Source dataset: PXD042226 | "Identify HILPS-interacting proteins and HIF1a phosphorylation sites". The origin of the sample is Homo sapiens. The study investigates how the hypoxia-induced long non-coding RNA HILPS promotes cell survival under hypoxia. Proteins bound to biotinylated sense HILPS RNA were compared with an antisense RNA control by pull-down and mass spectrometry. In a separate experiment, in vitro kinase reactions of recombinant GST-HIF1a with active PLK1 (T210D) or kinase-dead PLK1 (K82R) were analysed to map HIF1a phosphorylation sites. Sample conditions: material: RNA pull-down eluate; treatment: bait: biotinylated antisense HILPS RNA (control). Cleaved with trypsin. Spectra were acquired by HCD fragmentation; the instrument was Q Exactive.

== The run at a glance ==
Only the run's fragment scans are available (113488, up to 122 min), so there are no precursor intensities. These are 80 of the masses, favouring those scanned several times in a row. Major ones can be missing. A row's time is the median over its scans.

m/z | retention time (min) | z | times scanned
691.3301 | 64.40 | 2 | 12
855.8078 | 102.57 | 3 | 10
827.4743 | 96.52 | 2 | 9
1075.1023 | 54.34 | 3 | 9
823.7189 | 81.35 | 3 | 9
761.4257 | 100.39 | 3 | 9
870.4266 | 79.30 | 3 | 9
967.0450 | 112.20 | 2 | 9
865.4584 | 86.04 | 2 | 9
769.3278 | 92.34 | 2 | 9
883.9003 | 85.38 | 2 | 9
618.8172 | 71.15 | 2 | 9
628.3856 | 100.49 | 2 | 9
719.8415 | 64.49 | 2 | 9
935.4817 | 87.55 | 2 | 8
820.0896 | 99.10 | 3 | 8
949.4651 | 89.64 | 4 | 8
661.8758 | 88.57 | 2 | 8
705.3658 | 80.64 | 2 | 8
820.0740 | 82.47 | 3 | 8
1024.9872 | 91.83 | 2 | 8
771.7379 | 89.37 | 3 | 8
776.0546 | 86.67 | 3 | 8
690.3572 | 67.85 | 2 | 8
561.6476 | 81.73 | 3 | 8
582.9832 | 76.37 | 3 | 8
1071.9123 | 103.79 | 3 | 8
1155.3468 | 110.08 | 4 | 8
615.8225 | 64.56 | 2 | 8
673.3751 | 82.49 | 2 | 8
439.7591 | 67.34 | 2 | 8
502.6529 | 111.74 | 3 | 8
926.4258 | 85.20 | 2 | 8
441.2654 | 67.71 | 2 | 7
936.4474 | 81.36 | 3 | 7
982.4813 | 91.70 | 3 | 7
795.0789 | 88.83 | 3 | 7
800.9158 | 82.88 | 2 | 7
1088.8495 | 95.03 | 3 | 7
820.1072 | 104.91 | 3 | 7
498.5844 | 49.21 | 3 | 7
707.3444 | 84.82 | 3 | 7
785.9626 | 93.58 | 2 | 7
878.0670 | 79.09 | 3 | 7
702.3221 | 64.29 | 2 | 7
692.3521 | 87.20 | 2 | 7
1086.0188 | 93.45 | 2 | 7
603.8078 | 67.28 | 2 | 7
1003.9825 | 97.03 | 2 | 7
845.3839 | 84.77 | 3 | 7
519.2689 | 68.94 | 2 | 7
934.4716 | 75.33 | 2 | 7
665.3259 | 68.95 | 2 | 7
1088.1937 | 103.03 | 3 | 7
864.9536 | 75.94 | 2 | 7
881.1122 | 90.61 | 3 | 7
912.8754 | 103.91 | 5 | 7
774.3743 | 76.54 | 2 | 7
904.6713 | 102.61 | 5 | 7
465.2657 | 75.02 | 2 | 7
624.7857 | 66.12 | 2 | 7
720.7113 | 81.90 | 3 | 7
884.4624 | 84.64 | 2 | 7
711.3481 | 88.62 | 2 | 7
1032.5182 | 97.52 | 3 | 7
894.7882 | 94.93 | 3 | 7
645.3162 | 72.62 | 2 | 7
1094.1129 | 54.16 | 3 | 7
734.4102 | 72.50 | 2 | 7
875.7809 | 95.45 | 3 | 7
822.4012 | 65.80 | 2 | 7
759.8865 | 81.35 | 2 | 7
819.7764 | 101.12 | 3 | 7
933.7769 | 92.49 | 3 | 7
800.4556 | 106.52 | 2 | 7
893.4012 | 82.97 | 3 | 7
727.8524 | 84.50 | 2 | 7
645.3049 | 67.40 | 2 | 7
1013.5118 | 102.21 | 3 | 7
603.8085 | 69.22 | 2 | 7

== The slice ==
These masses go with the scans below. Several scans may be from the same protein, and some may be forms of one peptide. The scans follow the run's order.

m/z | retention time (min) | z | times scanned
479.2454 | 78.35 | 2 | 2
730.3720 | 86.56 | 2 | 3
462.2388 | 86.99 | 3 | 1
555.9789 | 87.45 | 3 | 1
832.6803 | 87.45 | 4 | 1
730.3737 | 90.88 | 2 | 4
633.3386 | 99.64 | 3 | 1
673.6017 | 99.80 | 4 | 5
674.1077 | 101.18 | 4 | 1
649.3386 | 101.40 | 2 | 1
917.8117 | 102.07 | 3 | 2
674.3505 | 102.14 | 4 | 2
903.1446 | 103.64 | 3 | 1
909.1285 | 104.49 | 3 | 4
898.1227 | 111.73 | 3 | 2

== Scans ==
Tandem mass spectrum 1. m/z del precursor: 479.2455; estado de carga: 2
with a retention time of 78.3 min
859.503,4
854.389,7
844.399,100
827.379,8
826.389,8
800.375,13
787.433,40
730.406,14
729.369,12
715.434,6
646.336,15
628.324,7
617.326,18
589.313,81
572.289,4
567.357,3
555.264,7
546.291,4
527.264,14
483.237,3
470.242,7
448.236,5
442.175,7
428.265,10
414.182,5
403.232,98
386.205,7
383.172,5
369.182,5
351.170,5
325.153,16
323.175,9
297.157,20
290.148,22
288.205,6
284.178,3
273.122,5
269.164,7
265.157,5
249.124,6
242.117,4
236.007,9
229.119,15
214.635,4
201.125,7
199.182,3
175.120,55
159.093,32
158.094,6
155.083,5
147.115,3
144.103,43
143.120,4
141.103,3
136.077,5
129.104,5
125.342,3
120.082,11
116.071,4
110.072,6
Peaks accounted for: 175.120 y1 +R; 290.148 y2 +D; 403.232 y3 +L; 589.313 y4 +W; 646.336 y5 +G; 729.369 y6 +T[Dehydrated]; 844.399 y7 +D; 229.119 b2 +ID; 369.182 b4 +T[Dehydrated]G; 555.264 b5 +W; 158.094 y1-NH3; 273.122 y2-NH3; 386.205 y3-NH3; 572.289 y4-NH3; 628.324 y5-H2O; 826.389 y7-H2O; 827.379 y7-NH3; 351.170 b4-H2O; 201.125 a2; 527.264 a5; 470.242 parent-H2O^2; 442.175 int DT[Dehydrated]GW; 159.093 immonium W
Candidates: {"IDT[Dehydrated]GWLDR": "90%"}
Source protein: Acetyl-CoA carboxylase 1 (ACACA, Q13085)

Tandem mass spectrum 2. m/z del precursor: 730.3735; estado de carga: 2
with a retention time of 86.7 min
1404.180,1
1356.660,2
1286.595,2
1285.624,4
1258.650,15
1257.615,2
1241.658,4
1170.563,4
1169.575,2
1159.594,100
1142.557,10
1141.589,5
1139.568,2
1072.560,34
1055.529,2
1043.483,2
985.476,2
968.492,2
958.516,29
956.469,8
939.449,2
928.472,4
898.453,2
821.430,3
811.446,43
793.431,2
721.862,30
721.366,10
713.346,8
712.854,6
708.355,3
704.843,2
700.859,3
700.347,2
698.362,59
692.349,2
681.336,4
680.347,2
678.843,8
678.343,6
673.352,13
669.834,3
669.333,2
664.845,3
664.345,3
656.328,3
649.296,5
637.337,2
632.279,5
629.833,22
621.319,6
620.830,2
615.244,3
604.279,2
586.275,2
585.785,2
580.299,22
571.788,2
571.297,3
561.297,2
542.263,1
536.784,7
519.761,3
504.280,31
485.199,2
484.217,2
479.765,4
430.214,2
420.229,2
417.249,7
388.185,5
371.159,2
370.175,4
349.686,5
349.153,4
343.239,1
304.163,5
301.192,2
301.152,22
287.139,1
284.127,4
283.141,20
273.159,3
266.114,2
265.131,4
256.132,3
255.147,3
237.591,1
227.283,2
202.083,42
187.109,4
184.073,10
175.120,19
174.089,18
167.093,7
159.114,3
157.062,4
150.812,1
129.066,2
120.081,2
Peaks accounted for: 175.120 y1 +R; 304.163 y2 +E; 417.249 y3 +L; 504.280 y4 +S; 698.362 y5 +H[Carbamidomethyl]; 811.446 y6 +L; 958.516 y7 +F; 479.765 y7^2; 1072.560 y8 +N; 536.784 y8^2; 1159.594 y9 +S; 580.299 y9^2; 1258.650 y10 +V; 629.833 y10^2; 673.352 y11^2 +S; 202.083 b2 +NS; 301.152 b3 +V; 388.185 b4 +S; 649.296 b6 +NF; 956.469 b8 +LH[Carbamidomethyl]; 1285.624 b11 +SLE; 287.139 y2-NH3; 680.347 y5-H2O; 681.336 y5-NH3; 793.431 y6-H2O; 1055.529 y8-NH3; 1141.589 y9-H2O; 1142.557 y9-NH3; 571.297 y9-H2O^2; 571.788 y9-NH3^2; 620.830 y10-H2O^2; 621.319 y10-NH3^2; 664.345 y11-H2O^2; 184.073 b2-H2O; 283.141 b3-H2O; 284.127 b3-NH3; 370.175 b4-H2O; 371.159 b4-NH3; 484.217 b5-H2O; 485.199 b5-NH3; 174.089 a2; 273.159 a3; 928.472 a8; 721.366 parent-H2O^2; 721.862 parent-NH3^2; 159.114 int SV-CO; 187.109 int SV; 349.153 int SNF; 120.081 immonium F; 664.845 y11-H2O^2+i
Candidates: {"NSVSNFLH[Carbamidomethyl]SLER": "90%"}
Source protein: Acetyl-CoA carboxylase 1 (ACACA, Q13085)

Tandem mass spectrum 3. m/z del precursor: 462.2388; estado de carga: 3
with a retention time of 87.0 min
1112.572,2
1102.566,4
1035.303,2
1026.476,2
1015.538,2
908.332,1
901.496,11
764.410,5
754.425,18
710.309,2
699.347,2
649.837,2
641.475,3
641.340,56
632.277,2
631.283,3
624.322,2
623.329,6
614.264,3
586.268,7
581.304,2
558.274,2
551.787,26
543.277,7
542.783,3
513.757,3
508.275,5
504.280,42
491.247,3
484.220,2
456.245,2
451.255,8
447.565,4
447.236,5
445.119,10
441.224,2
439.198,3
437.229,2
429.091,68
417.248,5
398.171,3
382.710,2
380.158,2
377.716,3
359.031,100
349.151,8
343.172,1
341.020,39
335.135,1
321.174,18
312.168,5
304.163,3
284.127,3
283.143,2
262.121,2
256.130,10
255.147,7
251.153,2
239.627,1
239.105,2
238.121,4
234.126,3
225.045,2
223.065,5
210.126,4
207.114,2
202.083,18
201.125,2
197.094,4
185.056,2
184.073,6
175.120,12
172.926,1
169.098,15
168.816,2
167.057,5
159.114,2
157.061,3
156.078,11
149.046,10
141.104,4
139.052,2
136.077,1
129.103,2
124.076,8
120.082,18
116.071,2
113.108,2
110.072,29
Compared with scan 2, this peptide measures about 75.04 Da lighter. Shared peaks include that scan's b2, y1, y2, y3 and y4. Moved by the same mass, divided by the ion's charge: that scan's y9^2 to 542.783.
Peaks accounted for: 175.120 y1 +R; 304.163 y2 +E; 417.248 y3 +L; 504.280 y4 +S; 641.340 y5 +H; 321.174 y5^2; 754.425 y6 +L; 377.716 y6^2; 901.496 y7 +F; 451.255 y7^2; 1015.538 y8 +N; 508.275 y8^2; 542.783 y9^2 +S[Dehydrated]; 202.083 b2 +NS; 484.220 b5 +VS[Dehydrated]N; 631.283 b6 +F; 441.224 b8^2 +LH; 623.329 y5-H2O; 312.168 y5-H2O^2; 184.073 b2-H2O; 185.056 b2-NH3; 283.143 b3-H2O; 284.127 b3-NH3; 614.264 b6-NH3; 238.121 int SVS[Dehydrated]-H2O; 256.130 int SVS[Dehydrated]; 110.072 immonium H; 120.082 immonium F
Candidates: {"NSVS[Dehydrated]NFLHSLER": "80%"}
Source protein: Acetyl-CoA carboxylase 1 (ACACA, Q13085), if the peptide is right

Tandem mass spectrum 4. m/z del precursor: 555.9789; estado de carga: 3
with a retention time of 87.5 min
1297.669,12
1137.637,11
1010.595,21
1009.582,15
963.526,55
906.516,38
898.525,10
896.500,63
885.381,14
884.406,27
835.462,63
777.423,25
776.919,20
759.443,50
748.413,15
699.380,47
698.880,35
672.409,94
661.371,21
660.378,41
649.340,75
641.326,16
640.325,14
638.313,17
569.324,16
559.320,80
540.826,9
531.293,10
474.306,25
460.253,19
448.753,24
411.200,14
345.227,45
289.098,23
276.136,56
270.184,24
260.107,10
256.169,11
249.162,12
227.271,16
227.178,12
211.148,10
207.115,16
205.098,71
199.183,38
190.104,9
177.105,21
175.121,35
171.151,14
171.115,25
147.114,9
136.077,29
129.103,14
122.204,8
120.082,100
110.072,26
Peaks accounted for: 175.121 y1 +R; 474.306 y4 +VSL; 660.378 y6 +AD; 759.443 y7 +V; 896.500 y8 +H; 448.753 y8^2; 1009.582 y9 +L; 1137.637 y11 +GA; 569.324 y11^2; 1297.669 y12 +C[Carbamidomethyl]; 649.340 y12^2; 698.880 y13^2 +V; 748.413 y14^2 +V; 776.919 y15^2 +G; 171.115 b2 +LG; 270.184 b3 +V; 640.325 y12-H2O^2; 256.169 int GVV; 289.098 int C[Carbamidomethyl]GA; 110.072 immonium H; 699.380 y13^2+i; 777.423 y15^2+i
Candidates: {"LGVVC[Carbamidomethyl]GALHVADVSLR": "99%"}
Source protein: Acetyl-CoA carboxylase 1 (ACACA, Q13085)

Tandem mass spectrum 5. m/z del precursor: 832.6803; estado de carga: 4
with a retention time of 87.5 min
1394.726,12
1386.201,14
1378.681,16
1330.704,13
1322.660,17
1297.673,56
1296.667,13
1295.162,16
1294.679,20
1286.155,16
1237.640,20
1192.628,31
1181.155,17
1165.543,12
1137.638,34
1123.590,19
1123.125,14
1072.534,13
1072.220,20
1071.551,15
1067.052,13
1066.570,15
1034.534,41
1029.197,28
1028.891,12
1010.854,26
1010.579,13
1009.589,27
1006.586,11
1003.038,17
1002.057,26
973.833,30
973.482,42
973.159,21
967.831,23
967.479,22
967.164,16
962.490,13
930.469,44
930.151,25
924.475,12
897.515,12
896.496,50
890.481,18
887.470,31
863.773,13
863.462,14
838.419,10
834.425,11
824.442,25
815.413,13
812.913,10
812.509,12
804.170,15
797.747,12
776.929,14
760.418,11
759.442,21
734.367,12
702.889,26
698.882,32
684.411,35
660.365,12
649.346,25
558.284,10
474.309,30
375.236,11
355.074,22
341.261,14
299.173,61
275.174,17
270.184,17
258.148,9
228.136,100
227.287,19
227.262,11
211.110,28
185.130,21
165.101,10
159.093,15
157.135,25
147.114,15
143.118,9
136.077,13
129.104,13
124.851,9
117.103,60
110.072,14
Peaks accounted for: 375.236 y3 +SLR; 474.309 y4 +V; 660.365 y6 +AD; 759.442 y7 +V; 896.496 y8 +H; 1009.589 y9 +L; 1137.638 y11 +GA; 1297.673 y12 +C[Carbamidomethyl]; 649.346 y12^2; 698.882 y13^2 +V; 776.929 y15^2 +GV; 967.831 y26^3; 1010.854 y27^3 +E; 1034.534 y28^3 +A; 1072.220 y29^3 +I; 824.442 y16-H2O^2; 890.481 y17-NH3^2; 1378.681 y25-NH3^2; 270.184 int LGV; 299.173 int VQA; 110.072 immonium H
Candidates: {"LIAEKVQAERPDT[Phospho]MLGVVC[Carbamidomethyl]GALHVADVSLR": "35%"}
Source protein: Acetyl-CoA carboxylase 1 (ACACA, Q13085), if the peptide is right

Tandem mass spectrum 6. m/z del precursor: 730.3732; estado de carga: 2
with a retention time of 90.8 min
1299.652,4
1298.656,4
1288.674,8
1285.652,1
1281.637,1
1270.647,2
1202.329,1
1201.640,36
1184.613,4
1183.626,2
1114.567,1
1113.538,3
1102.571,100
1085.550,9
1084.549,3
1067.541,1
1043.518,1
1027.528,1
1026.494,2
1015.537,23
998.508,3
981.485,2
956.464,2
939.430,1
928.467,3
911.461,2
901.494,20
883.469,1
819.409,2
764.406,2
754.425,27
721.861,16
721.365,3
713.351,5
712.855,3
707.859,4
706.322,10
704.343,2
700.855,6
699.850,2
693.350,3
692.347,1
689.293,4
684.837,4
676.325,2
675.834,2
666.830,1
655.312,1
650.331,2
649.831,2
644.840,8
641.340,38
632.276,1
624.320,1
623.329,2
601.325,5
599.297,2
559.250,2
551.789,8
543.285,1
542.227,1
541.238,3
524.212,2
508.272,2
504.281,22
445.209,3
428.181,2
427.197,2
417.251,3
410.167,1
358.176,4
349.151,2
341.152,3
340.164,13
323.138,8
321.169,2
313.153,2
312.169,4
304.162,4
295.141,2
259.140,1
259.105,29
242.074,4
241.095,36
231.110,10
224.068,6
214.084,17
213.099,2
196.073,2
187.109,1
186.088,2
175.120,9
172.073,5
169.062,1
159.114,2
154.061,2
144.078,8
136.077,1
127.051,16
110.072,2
Same precursor as scan 2, but 4 min later. A modification may sit on another residue here, which would move the fragments between the two sites. Recurring here: that scan's b8, y1, y2, y3 and y4.
Peaks accounted for: 175.120 y1 +R; 304.162 y2 +E; 417.251 y3 +L; 504.281 y4 +S; 641.340 y5 +H; 754.425 y6 +L; 901.494 y7 +F; 1015.537 y8 +N; 508.272 y8^2; 1102.571 y9 +S; 551.789 y9^2; 1201.640 y10 +V; 601.325 y10^2; 1288.674 y11 +S; 644.840 y11^2; 172.073 b1 +[Carbamidomethyl]-N; 259.105 b2 +S; 358.176 b3 +V; 445.209 b4 +S; 559.250 b5 +N; 706.322 b6 +F; 819.409 b7 +L; 956.464 b8 +H; 623.329 y5-H2O; 624.320 y5-NH3; 998.508 y8-NH3; 1085.550 y9-NH3; 1183.626 y10-H2O; 1184.613 y10-NH3; 241.095 b2-H2O; 340.164 b3-H2O; 341.152 b3-NH3; 427.197 b4-H2O; 428.181 b4-NH3; 541.238 b5-H2O; 542.227 b5-NH3; 689.293 b6-NH3; 939.430 b8-NH3; 144.078 a1; 231.110 a2; 928.467 a8; 721.365 parent-H2O^2; 721.861 parent-NH3^2; 159.114 int SV-CO; 187.109 int SV; 349.151 int SNF; 110.072 immonium H
Candidates: {"[Carbamidomethyl]-NSVSNFLHSLER": "85%"}
Source protein: Acetyl-CoA carboxylase 1 (ACACA, Q13085)

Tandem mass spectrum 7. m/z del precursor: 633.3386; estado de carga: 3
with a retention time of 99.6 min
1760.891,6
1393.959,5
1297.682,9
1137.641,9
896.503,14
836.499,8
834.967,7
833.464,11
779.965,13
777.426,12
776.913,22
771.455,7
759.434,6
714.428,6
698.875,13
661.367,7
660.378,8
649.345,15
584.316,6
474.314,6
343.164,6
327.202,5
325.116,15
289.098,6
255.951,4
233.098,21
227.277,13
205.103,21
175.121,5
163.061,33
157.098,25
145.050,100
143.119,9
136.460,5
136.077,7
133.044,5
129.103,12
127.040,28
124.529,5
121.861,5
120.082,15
Against scan 4, the neutral mass is about 232.08 Da heavier. Recurring here: that scan's y6, y7, y8, y11, y12, y12^2, y13^2 and y15^2.
Peaks accounted for: 175.121 y1 +R; 474.314 y4 +VSL; 660.378 y6 +AD; 759.434 y7 +V; 896.503 y8 +H; 1137.641 y11 +GAL; 1297.682 y12 +C[Carbamidomethyl]; 649.345 y12^2; 698.875 y13^2 +V; 776.913 y15^2 +GV; 833.464 y16^2 +L; 233.098 b2 +TM; 205.103 a2; 289.098 int C[Carbamidomethyl]GA; 133.044 immonium C(cam)
Candidates: {"TMLGVVC[Carbamidomethyl]GALHVADVSLR": "99%"}
Source protein: Acetyl-CoA carboxylase 1 (ACACA, Q13085)

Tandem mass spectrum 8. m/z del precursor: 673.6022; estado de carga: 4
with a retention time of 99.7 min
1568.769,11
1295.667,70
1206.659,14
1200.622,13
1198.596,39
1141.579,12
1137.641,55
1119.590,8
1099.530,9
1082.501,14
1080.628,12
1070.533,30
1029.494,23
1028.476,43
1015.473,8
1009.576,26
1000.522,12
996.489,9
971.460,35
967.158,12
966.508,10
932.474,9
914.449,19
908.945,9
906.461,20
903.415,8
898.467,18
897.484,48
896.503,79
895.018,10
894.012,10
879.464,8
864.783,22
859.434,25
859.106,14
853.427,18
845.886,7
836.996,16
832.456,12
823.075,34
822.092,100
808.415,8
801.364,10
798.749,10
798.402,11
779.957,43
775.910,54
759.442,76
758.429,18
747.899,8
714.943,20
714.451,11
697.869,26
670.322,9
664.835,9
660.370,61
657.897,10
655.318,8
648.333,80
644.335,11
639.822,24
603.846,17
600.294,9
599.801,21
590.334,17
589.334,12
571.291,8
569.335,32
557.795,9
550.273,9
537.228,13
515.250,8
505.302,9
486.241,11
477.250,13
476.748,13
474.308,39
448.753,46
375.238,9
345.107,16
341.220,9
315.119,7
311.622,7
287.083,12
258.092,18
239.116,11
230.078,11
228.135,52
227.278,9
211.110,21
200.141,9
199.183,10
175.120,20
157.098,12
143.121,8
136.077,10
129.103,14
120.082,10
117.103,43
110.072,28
Compared with scan 7, this peptide measures about 793.39 Da heavier. Shared peaks include that scan's y1, y4, y6, y7, y8 and y11.
Peaks accounted for: 175.120 y1 +R; 375.238 y3 +SL; 474.308 y4 +V; 589.334 y5 +D; 660.370 y6 +A; 759.442 y7 +V; 896.503 y8 +H; 448.753 y8^2; 1009.576 y9 +L; 505.302 y9^2; 1080.628 y10 +A; 1137.641 y11 +G; 569.335 y11^2; 798.402 y22^3; 822.092 y23^3 +A; 864.783 y24^3 +Q; 228.135 b2 +VQ; 1295.667 b12; 648.333 b12^2; 697.869 b13^2 +V; 879.464 y8-NH3; 898.467 y17-NH3^2; 211.110 b2-NH3; 639.822 b12-NH3^2; 200.141 a2; 129.103 int GV-CO; 157.098 int GV; 110.072 immonium H
Candidates: {"VQAERPD[Dehydrated]TM[Oxidation]LGVVC[Carbamidomethyl]GALHVADVSLR": "55%", "VQAERPDT[Dehydrated]M[Oxidation]LGVVC[Carbamidomethyl]GALHVADVSLR": "20%", "VQAE[Dehydrated]RPDTM[Oxidation]LGVVC[Carbamidomethyl]GALHVADVSLR": "10%"}
Source protein: Acetyl-CoA carboxylase 1 (ACACA, Q13085)

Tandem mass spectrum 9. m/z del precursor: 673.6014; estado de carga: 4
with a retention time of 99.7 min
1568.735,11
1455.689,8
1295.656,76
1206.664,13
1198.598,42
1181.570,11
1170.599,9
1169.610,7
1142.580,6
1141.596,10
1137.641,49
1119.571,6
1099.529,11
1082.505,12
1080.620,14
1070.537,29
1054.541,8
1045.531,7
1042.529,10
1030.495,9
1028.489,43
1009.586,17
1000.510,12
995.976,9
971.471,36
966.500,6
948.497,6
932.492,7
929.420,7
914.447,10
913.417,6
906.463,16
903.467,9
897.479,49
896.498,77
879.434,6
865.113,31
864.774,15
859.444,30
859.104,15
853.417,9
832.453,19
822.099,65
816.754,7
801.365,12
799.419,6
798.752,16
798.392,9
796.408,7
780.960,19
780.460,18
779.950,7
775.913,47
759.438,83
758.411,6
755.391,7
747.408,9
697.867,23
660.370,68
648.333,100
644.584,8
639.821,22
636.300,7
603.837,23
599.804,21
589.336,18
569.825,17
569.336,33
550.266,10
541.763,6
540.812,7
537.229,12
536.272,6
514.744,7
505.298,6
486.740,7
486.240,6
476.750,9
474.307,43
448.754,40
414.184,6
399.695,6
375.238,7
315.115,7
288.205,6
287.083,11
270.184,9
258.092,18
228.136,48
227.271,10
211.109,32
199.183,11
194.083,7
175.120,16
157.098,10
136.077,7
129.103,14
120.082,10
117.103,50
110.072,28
Compared with scan 7, this peptide measures about 793.38 Da heavier. Shared peaks include scan 7's y1, y4, y6, y7, y8 and y11.
Peaks accounted for: 175.120 y1 +R; 288.205 y2 +L; 375.238 y3 +S; 474.307 y4 +V; 589.336 y5 +D; 660.370 y6 +A; 759.438 y7 +V; 896.498 y8 +H; 448.754 y8^2; 1009.586 y9 +L; 505.298 y9^2; 1080.620 y10 +A; 540.812 y10^2; 1137.641 y11 +G; 569.336 y11^2; 948.497 y18^2; 1054.541 y20^2 +PD; 755.391 y21^3 +R; 822.099 y23^3 +AE; 864.774 y24^3 +Q; 228.136 b2 +VQ; 796.408 b7; 879.434 b8 +T[Dehydrated]; 1295.656 b12; 648.333 b12^2; 697.867 b13^2 +V; 1045.531 y20-H2O^2; 211.109 b2-NH3; 639.821 b12-NH3^2; 129.103 int GV-CO; 157.098 int GV; 270.184 int LGV; 110.072 immonium H; 865.113 y24^3+i
Candidates: {"VQAERPDT[Dehydrated]M[Oxidation]LGVVC[Carbamidomethyl]GALHVADVSLR": "65%", "VQAERPD[Dehydrated]TM[Oxidation]LGVVC[Carbamidomethyl]GALHVADVSLR": "20%"}
Source protein: Acetyl-CoA carboxylase 1 (ACACA, Q13085)

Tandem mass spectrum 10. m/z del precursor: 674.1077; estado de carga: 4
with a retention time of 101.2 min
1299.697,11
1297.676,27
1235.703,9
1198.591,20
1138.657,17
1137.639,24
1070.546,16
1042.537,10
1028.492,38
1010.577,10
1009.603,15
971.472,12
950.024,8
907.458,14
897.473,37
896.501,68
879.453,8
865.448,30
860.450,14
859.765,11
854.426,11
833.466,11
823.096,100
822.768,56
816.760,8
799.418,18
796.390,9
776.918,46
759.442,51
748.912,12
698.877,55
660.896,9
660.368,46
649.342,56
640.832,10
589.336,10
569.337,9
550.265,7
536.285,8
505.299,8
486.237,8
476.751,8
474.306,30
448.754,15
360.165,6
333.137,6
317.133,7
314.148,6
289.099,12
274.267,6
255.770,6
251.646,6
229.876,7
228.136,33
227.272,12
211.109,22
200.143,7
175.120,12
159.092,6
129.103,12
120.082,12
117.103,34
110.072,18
Against scan 7, this peptide measures about 795.41 Da heavier. The peaks in common include that scan's y1, y4, y6, y7, y8, y11, y15^2 and y16^2. Shifted by that mass: scan 7's b2 to 1028.492 (b9 here).
Peaks accounted for: 175.120 y1 +R; 474.306 y4 +VSL; 589.336 y5 +D; 660.368 y6 +A; 759.442 y7 +V; 896.501 y8 +H; 448.754 y8^2; 1009.603 y9 +L; 505.299 y9^2; 1137.639 y11 +GA; 569.337 y11^2; 776.918 y15^2; 833.466 y16^2 +L; 822.768 y23^3; 865.448 y24^3 +Q; 228.136 b2 +VQ; 796.390 b7; 1028.492 b9 +TM; 1198.591 b11 +LG; 1297.676 b12 +V; 649.342 b12^2; 698.877 b13^2 +V; 640.832 y12-NH3^2; 211.109 b2-NH3; 879.453 b8-H2O; 200.143 a2; 289.099 int C[Carbamidomethyl]GA; 110.072 immonium H; 823.096 y23^3+i
Candidates: {"VQAERPDTMLGVVC[Carbamidomethyl]GALHVADVSLR": "99%"}
Source protein: Acetyl-CoA carboxylase 1 (ACACA, Q13085)

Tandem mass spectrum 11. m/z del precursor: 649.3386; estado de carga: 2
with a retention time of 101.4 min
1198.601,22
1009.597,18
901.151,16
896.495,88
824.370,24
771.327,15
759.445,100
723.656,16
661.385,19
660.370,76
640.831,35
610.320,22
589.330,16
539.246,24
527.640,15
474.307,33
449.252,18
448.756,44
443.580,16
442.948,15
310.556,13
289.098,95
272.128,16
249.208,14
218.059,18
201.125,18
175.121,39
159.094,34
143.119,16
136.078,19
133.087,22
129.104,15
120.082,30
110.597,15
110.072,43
Compared with scan 4, this peptide measures about 368.25 Da lighter. Recurring here: that scan's y1, y4, y6, y7, y8, y8^2 and y9.
Peaks accounted for: 175.121 y1 +R; 474.307 y4 +VSL; 589.330 y5 +D; 660.370 y6 +A; 759.445 y7 +V; 896.495 y8 +H; 448.756 y8^2; 1009.597 y9 +L; 218.059 b2 +C[Carbamidomethyl]G; 289.098 b3 +A; 539.246 b5 +LH; 824.370 b8 +VAD; 640.831 parent-NH3^2; 201.125 int SL; 110.072 immonium H
Candidates: {"C[Carbamidomethyl]GALHVADVSLR": "99%"}
Source protein: Acetyl-CoA carboxylase 1 (ACACA, Q13085)

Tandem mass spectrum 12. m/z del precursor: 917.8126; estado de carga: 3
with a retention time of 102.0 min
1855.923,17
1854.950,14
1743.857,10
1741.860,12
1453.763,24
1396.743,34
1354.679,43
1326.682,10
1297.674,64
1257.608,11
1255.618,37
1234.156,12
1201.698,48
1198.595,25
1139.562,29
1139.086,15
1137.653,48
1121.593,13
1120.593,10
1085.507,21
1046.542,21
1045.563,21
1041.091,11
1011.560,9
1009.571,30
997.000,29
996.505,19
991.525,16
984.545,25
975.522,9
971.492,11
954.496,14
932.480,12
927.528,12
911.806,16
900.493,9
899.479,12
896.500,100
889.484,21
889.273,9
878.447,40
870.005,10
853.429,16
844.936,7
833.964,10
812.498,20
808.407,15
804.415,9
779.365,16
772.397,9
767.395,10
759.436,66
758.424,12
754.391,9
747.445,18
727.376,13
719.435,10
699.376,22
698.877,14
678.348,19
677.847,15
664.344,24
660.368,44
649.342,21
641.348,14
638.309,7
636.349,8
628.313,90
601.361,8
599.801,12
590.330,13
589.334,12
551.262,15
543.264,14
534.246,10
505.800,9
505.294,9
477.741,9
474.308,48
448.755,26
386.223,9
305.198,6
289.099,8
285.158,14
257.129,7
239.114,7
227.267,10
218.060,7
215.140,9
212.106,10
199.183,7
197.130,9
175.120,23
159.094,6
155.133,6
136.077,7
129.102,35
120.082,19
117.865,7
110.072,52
Peaks accounted for: nothing assigned
Candidates: unassigned

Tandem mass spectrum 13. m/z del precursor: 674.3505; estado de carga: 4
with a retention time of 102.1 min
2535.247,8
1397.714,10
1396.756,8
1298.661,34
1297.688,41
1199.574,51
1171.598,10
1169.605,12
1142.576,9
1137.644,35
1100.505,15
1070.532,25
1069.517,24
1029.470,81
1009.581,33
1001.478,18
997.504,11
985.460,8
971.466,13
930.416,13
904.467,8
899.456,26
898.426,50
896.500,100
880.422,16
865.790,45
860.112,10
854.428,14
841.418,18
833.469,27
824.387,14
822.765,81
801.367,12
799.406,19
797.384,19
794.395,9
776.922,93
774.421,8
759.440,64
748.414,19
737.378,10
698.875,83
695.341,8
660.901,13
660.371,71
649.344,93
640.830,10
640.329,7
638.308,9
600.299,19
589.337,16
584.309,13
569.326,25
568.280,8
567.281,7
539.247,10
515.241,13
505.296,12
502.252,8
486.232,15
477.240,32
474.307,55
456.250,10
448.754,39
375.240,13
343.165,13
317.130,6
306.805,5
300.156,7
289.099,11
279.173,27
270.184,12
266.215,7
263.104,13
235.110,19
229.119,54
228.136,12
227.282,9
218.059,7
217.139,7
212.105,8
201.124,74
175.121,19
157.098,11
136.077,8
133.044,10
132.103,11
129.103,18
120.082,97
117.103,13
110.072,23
Compared with scan 10, the neutral mass is about 0.97 Da heavier. Shared peaks include that scan's y8^2, y9, y9^2, y11, y11^2, y15^2, y16^2 and y23^3. Moved by the same mass, divided by the ion's charge: that scan's b9 to 1029.470, b11 to 1199.574, b12 to 1298.661, y24^3 to 865.790.
Peaks accounted for: 175.121 y1 +R; 375.240 y3 +SL; 474.307 y4 +V; 589.337 y5 +D; 660.371 y6 +A; 759.440 y7 +V; 896.500 y8 +H; 448.754 y8^2; 1009.581 y9 +L; 505.296 y9^2; 1137.644 y11 +GA; 569.326 y11^2; 1297.688 y12 +C[Carbamidomethyl]; 649.344 y12^2; 1396.756 y13 +V; 698.875 y13^2; 748.414 y14^2 +V; 776.922 y15^2 +G; 833.469 y16^2 +L; 822.765 y23^3; 865.790 y24^3 +Q[Deamidated]; 229.119 b2 +VQ[Deamidated]; 300.156 b3 +A; 797.384 b7; 898.426 b8 +T; 1029.470 b9 +M; 515.241 b9^2; 1142.576 b10 +L; 1199.574 b11 +G; 600.299 b11^2; 1298.661 b12 +V; 1397.714 b13 +V; 640.329 y12-H2O^2; 567.281 b5-H2O; 568.280 b5-NH3; 880.422 b8-H2O; 640.830 b12-H2O^2; 201.124 a2; 1001.478 a9; 129.103 int GV-CO; 157.098 int GV; 218.059 int C[Carbamidomethyl]G; 270.184 int LGV; 289.099 int C[Carbamidomethyl]GA; 317.130 int VC[Carbamidomethyl]G; 486.232 int Q[Deamidated]AER; 110.072 immonium H; 133.044 immonium C(cam)
Candidates: {"VQ[Deamidated]AERPDTMLGVVC[Carbamidomethyl]GALHVADVSLR": "98%"}
Source protein: Acetyl-CoA carboxylase 1 (ACACA, Q13085)

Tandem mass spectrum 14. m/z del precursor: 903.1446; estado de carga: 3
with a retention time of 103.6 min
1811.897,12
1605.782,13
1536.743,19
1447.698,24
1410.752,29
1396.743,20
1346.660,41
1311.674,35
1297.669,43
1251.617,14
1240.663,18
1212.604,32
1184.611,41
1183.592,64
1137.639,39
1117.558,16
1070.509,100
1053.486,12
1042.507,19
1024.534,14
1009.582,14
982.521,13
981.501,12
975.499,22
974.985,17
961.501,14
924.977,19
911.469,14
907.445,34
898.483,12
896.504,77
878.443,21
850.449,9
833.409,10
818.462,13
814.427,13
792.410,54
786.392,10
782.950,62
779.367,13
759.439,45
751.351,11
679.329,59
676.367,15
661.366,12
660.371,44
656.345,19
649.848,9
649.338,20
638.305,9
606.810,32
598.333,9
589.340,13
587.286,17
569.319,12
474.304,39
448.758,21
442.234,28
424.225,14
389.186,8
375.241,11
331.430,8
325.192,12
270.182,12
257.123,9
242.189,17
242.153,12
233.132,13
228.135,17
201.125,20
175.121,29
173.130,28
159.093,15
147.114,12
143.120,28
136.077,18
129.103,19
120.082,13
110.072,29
Compared with scan 10, the neutral mass is about 14.01 Da heavier. Shared peaks include that scan's y4, y5, y6, y7, y8, y8^2, y9 and y11. Shifted by that mass, divided by the ion's charge: that scan's b9 to 1042.507, b11 to 1212.604, b12 to 1311.674, b12^2 to 656.345.
Peaks accounted for: 175.121 y1 +R; 375.241 y3 +SL; 474.304 y4 +V; 589.340 y5 +D; 660.371 y6 +A; 759.439 y7 +V; 896.504 y8 +H; 448.758 y8^2; 1009.582 y9 +L; 1137.639 y11 +GA; 569.319 y11^2; 1297.669 y12 +C[Carbamidomethyl]; 649.338 y12^2; 1396.743 y13 +V; 1240.663 y23^2; 228.135 b2 +VQ; 442.234 b4 +AE[Methyl]; 598.333 b5 +R; 911.469 b8 +PDT; 1042.507 b9 +M; 1212.604 b11 +LG; 606.810 b11^2; 1311.674 b12 +V; 656.345 b12^2; 1410.752 b13 +V; 1811.897 b17; 974.985 b18^2 +H; 1024.534 b19^2 +V; 1117.558 b21^2 +AD; 424.225 b4-H2O; 792.410 b7-H2O; 1184.611 a11; 173.130 int SL-CO; 201.125 int SL; 242.153 int GAL; 270.182 int LGV; 110.072 immonium H
Candidates: {"VQAE[Methyl]RPDTMLGVVC[Carbamidomethyl]GALHVADVSLR": "80%", "VQAER[Methyl]PDTMLGVVC[Carbamidomethyl]GALHVADVSLR": "10%"}
Source protein: Acetyl-CoA carboxylase 1 (ACACA, Q13085)

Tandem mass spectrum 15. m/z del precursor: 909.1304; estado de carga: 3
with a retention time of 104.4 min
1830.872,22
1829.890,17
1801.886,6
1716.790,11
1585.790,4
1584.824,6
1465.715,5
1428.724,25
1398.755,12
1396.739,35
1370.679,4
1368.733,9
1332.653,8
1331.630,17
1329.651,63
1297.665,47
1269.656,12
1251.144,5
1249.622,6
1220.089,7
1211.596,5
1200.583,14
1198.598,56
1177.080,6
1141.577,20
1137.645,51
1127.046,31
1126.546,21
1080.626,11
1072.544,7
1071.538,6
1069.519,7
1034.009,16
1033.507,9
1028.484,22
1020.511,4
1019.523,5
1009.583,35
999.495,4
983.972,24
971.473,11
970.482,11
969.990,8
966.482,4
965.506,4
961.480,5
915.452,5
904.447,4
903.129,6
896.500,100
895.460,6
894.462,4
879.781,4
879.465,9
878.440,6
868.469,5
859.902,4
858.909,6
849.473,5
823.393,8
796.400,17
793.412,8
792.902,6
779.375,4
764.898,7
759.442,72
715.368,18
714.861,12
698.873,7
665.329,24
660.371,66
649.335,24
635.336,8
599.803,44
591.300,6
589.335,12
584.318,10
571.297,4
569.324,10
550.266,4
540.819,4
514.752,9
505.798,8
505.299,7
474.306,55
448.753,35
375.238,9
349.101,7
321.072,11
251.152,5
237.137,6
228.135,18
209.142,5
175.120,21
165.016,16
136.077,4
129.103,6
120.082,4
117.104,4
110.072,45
Peaks accounted for: nothing assigned
Candidates: unidentified

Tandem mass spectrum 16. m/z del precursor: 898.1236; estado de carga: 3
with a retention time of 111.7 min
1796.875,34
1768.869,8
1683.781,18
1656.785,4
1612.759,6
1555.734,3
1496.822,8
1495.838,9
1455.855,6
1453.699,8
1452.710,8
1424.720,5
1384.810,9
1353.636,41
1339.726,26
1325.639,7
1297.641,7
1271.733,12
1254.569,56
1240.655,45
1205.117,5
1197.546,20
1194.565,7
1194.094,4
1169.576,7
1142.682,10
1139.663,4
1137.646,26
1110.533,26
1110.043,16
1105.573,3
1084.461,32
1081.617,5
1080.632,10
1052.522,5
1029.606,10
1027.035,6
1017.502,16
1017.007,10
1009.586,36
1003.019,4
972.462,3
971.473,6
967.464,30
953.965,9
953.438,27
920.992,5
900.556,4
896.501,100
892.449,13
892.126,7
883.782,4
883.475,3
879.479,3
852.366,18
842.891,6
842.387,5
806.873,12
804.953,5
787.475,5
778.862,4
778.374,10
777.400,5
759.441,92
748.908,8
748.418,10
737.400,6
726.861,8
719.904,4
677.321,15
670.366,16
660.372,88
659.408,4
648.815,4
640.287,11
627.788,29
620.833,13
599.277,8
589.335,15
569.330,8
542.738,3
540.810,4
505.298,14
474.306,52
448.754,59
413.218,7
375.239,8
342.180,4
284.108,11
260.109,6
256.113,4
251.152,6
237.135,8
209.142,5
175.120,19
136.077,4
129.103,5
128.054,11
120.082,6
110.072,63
Relative to scan 10, this peptide measures about 1.05 Da lighter. The peaks in common include scan 10's y6, y7, y8, y8^2, y9, y9^2, y11 and y11^2. Shifted by that mass, divided by the ion's charge: scan 10's b11 to 1197.546, b12^2 to 648.815.
Peaks accounted for: 175.120 y1 +R; 375.239 y3 +SL; 474.306 y4 +V; 589.335 y5 +D; 660.372 y6 +A; 759.441 y7 +V; 896.501 y8 +H; 448.754 y8^2; 1009.586 y9 +L; 505.298 y9^2; 1080.632 y10 +A; 540.810 y10^2; 1137.646 y11 +G; 569.330 y11^2; 1495.838 y14 +VVC[Carbamidomethyl]; 748.418 y14^2; 1197.546 b11; 599.277 b11^2; 648.815 b12^2 +V; 1555.734 b14 +VC[Carbamidomethyl]; 778.374 b14^2; 1612.759 b15 +G; 806.873 b15^2; 1683.781 b16 +A; 842.387 b16^2; 1796.875 b17 +L; 967.464 b18^2 +H; 1017.007 b19^2 +V; 1052.522 b20^2 +A; 1110.043 b21^2 +D; 879.479 y8-NH3; 1194.094 b23-H2O^2; 1194.565 b23-NH3^2; 1169.576 a11; 892.126 parent-H2O^3; 892.449 parent-NH3^3; 209.142 int HV-CO; 237.135 int HV; 251.152 int LH; 260.109 int VC[Carbamidomethyl]; 110.072 immonium H; 842.891 b16^2+i; 1017.502 b19^2+i
Candidates: {"VQ[Ammonia-loss]AERPDTM[Oxidation]LGVVC[Carbamidomethyl]GALHVADVSLR": "60%"}
Source protein: Acetyl-CoA carboxylase 1 (ACACA, Q13085), if the peptide is right

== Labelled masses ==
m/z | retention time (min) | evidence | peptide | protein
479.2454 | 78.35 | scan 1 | IDT[Dehydrated]GWLDR | ACACA
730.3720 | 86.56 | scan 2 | NSVSNFLH[Carbamidomethyl]SLER | ACACA
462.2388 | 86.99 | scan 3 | NSVS[Dehydrated]NFLHSLER (uncertain) | ACACA, if the peptide is right
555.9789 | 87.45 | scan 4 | LGVVC[Carbamidomethyl]GALHVADVSLR | ACACA
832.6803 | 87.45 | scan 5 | LIAEKVQAERPDT[Phospho]MLGVVC[Carbamidomethyl]GALHVADVSLR (only a guess) | ACACA, if the peptide is right
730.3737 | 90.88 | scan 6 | [Carbamidomethyl]-NSVSNFLHSLER | ACACA
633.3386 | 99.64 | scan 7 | TMLGVVC[Carbamidomethyl]GALHVADVSLR | ACACA
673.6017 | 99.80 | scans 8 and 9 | VQAERPDT[Dehydrated]M[Oxidation]LGVVC[Carbamidomethyl]GALHVADVSLR (site uncertain) | ACACA
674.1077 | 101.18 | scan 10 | VQAERPDTMLGVVC[Carbamidomethyl]GALHVADVSLR | ACACA
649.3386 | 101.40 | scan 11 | C[Carbamidomethyl]GALHVADVSLR | ACACA
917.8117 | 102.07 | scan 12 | unknown | -
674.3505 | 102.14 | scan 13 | VQ[Deamidated]AERPDTMLGVVC[Carbamidomethyl]GALHVADVSLR | ACACA
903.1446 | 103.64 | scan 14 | VQAE[Methyl]RPDTMLGVVC[Carbamidomethyl]GALHVADVSLR (site uncertain) | ACACA
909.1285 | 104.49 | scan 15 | unknown | -
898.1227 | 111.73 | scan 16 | VQ[Ammonia-loss]AERPDTM[Oxidation]LGVVC[Carbamidomethyl]GALHVADVSLR (uncertain) | ACACA, if the peptide is right

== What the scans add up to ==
- Scans 1, 2, 4, 6, 7, 8, 9, 10, 11, 13 and 14: 6 peptides of Acetyl-CoA carboxylase 1 (ACACA, Q13085). These scans cover residues 608-615 and 621-657 of its 2346 residues. Scans 3, 5 and 16 may belong here too.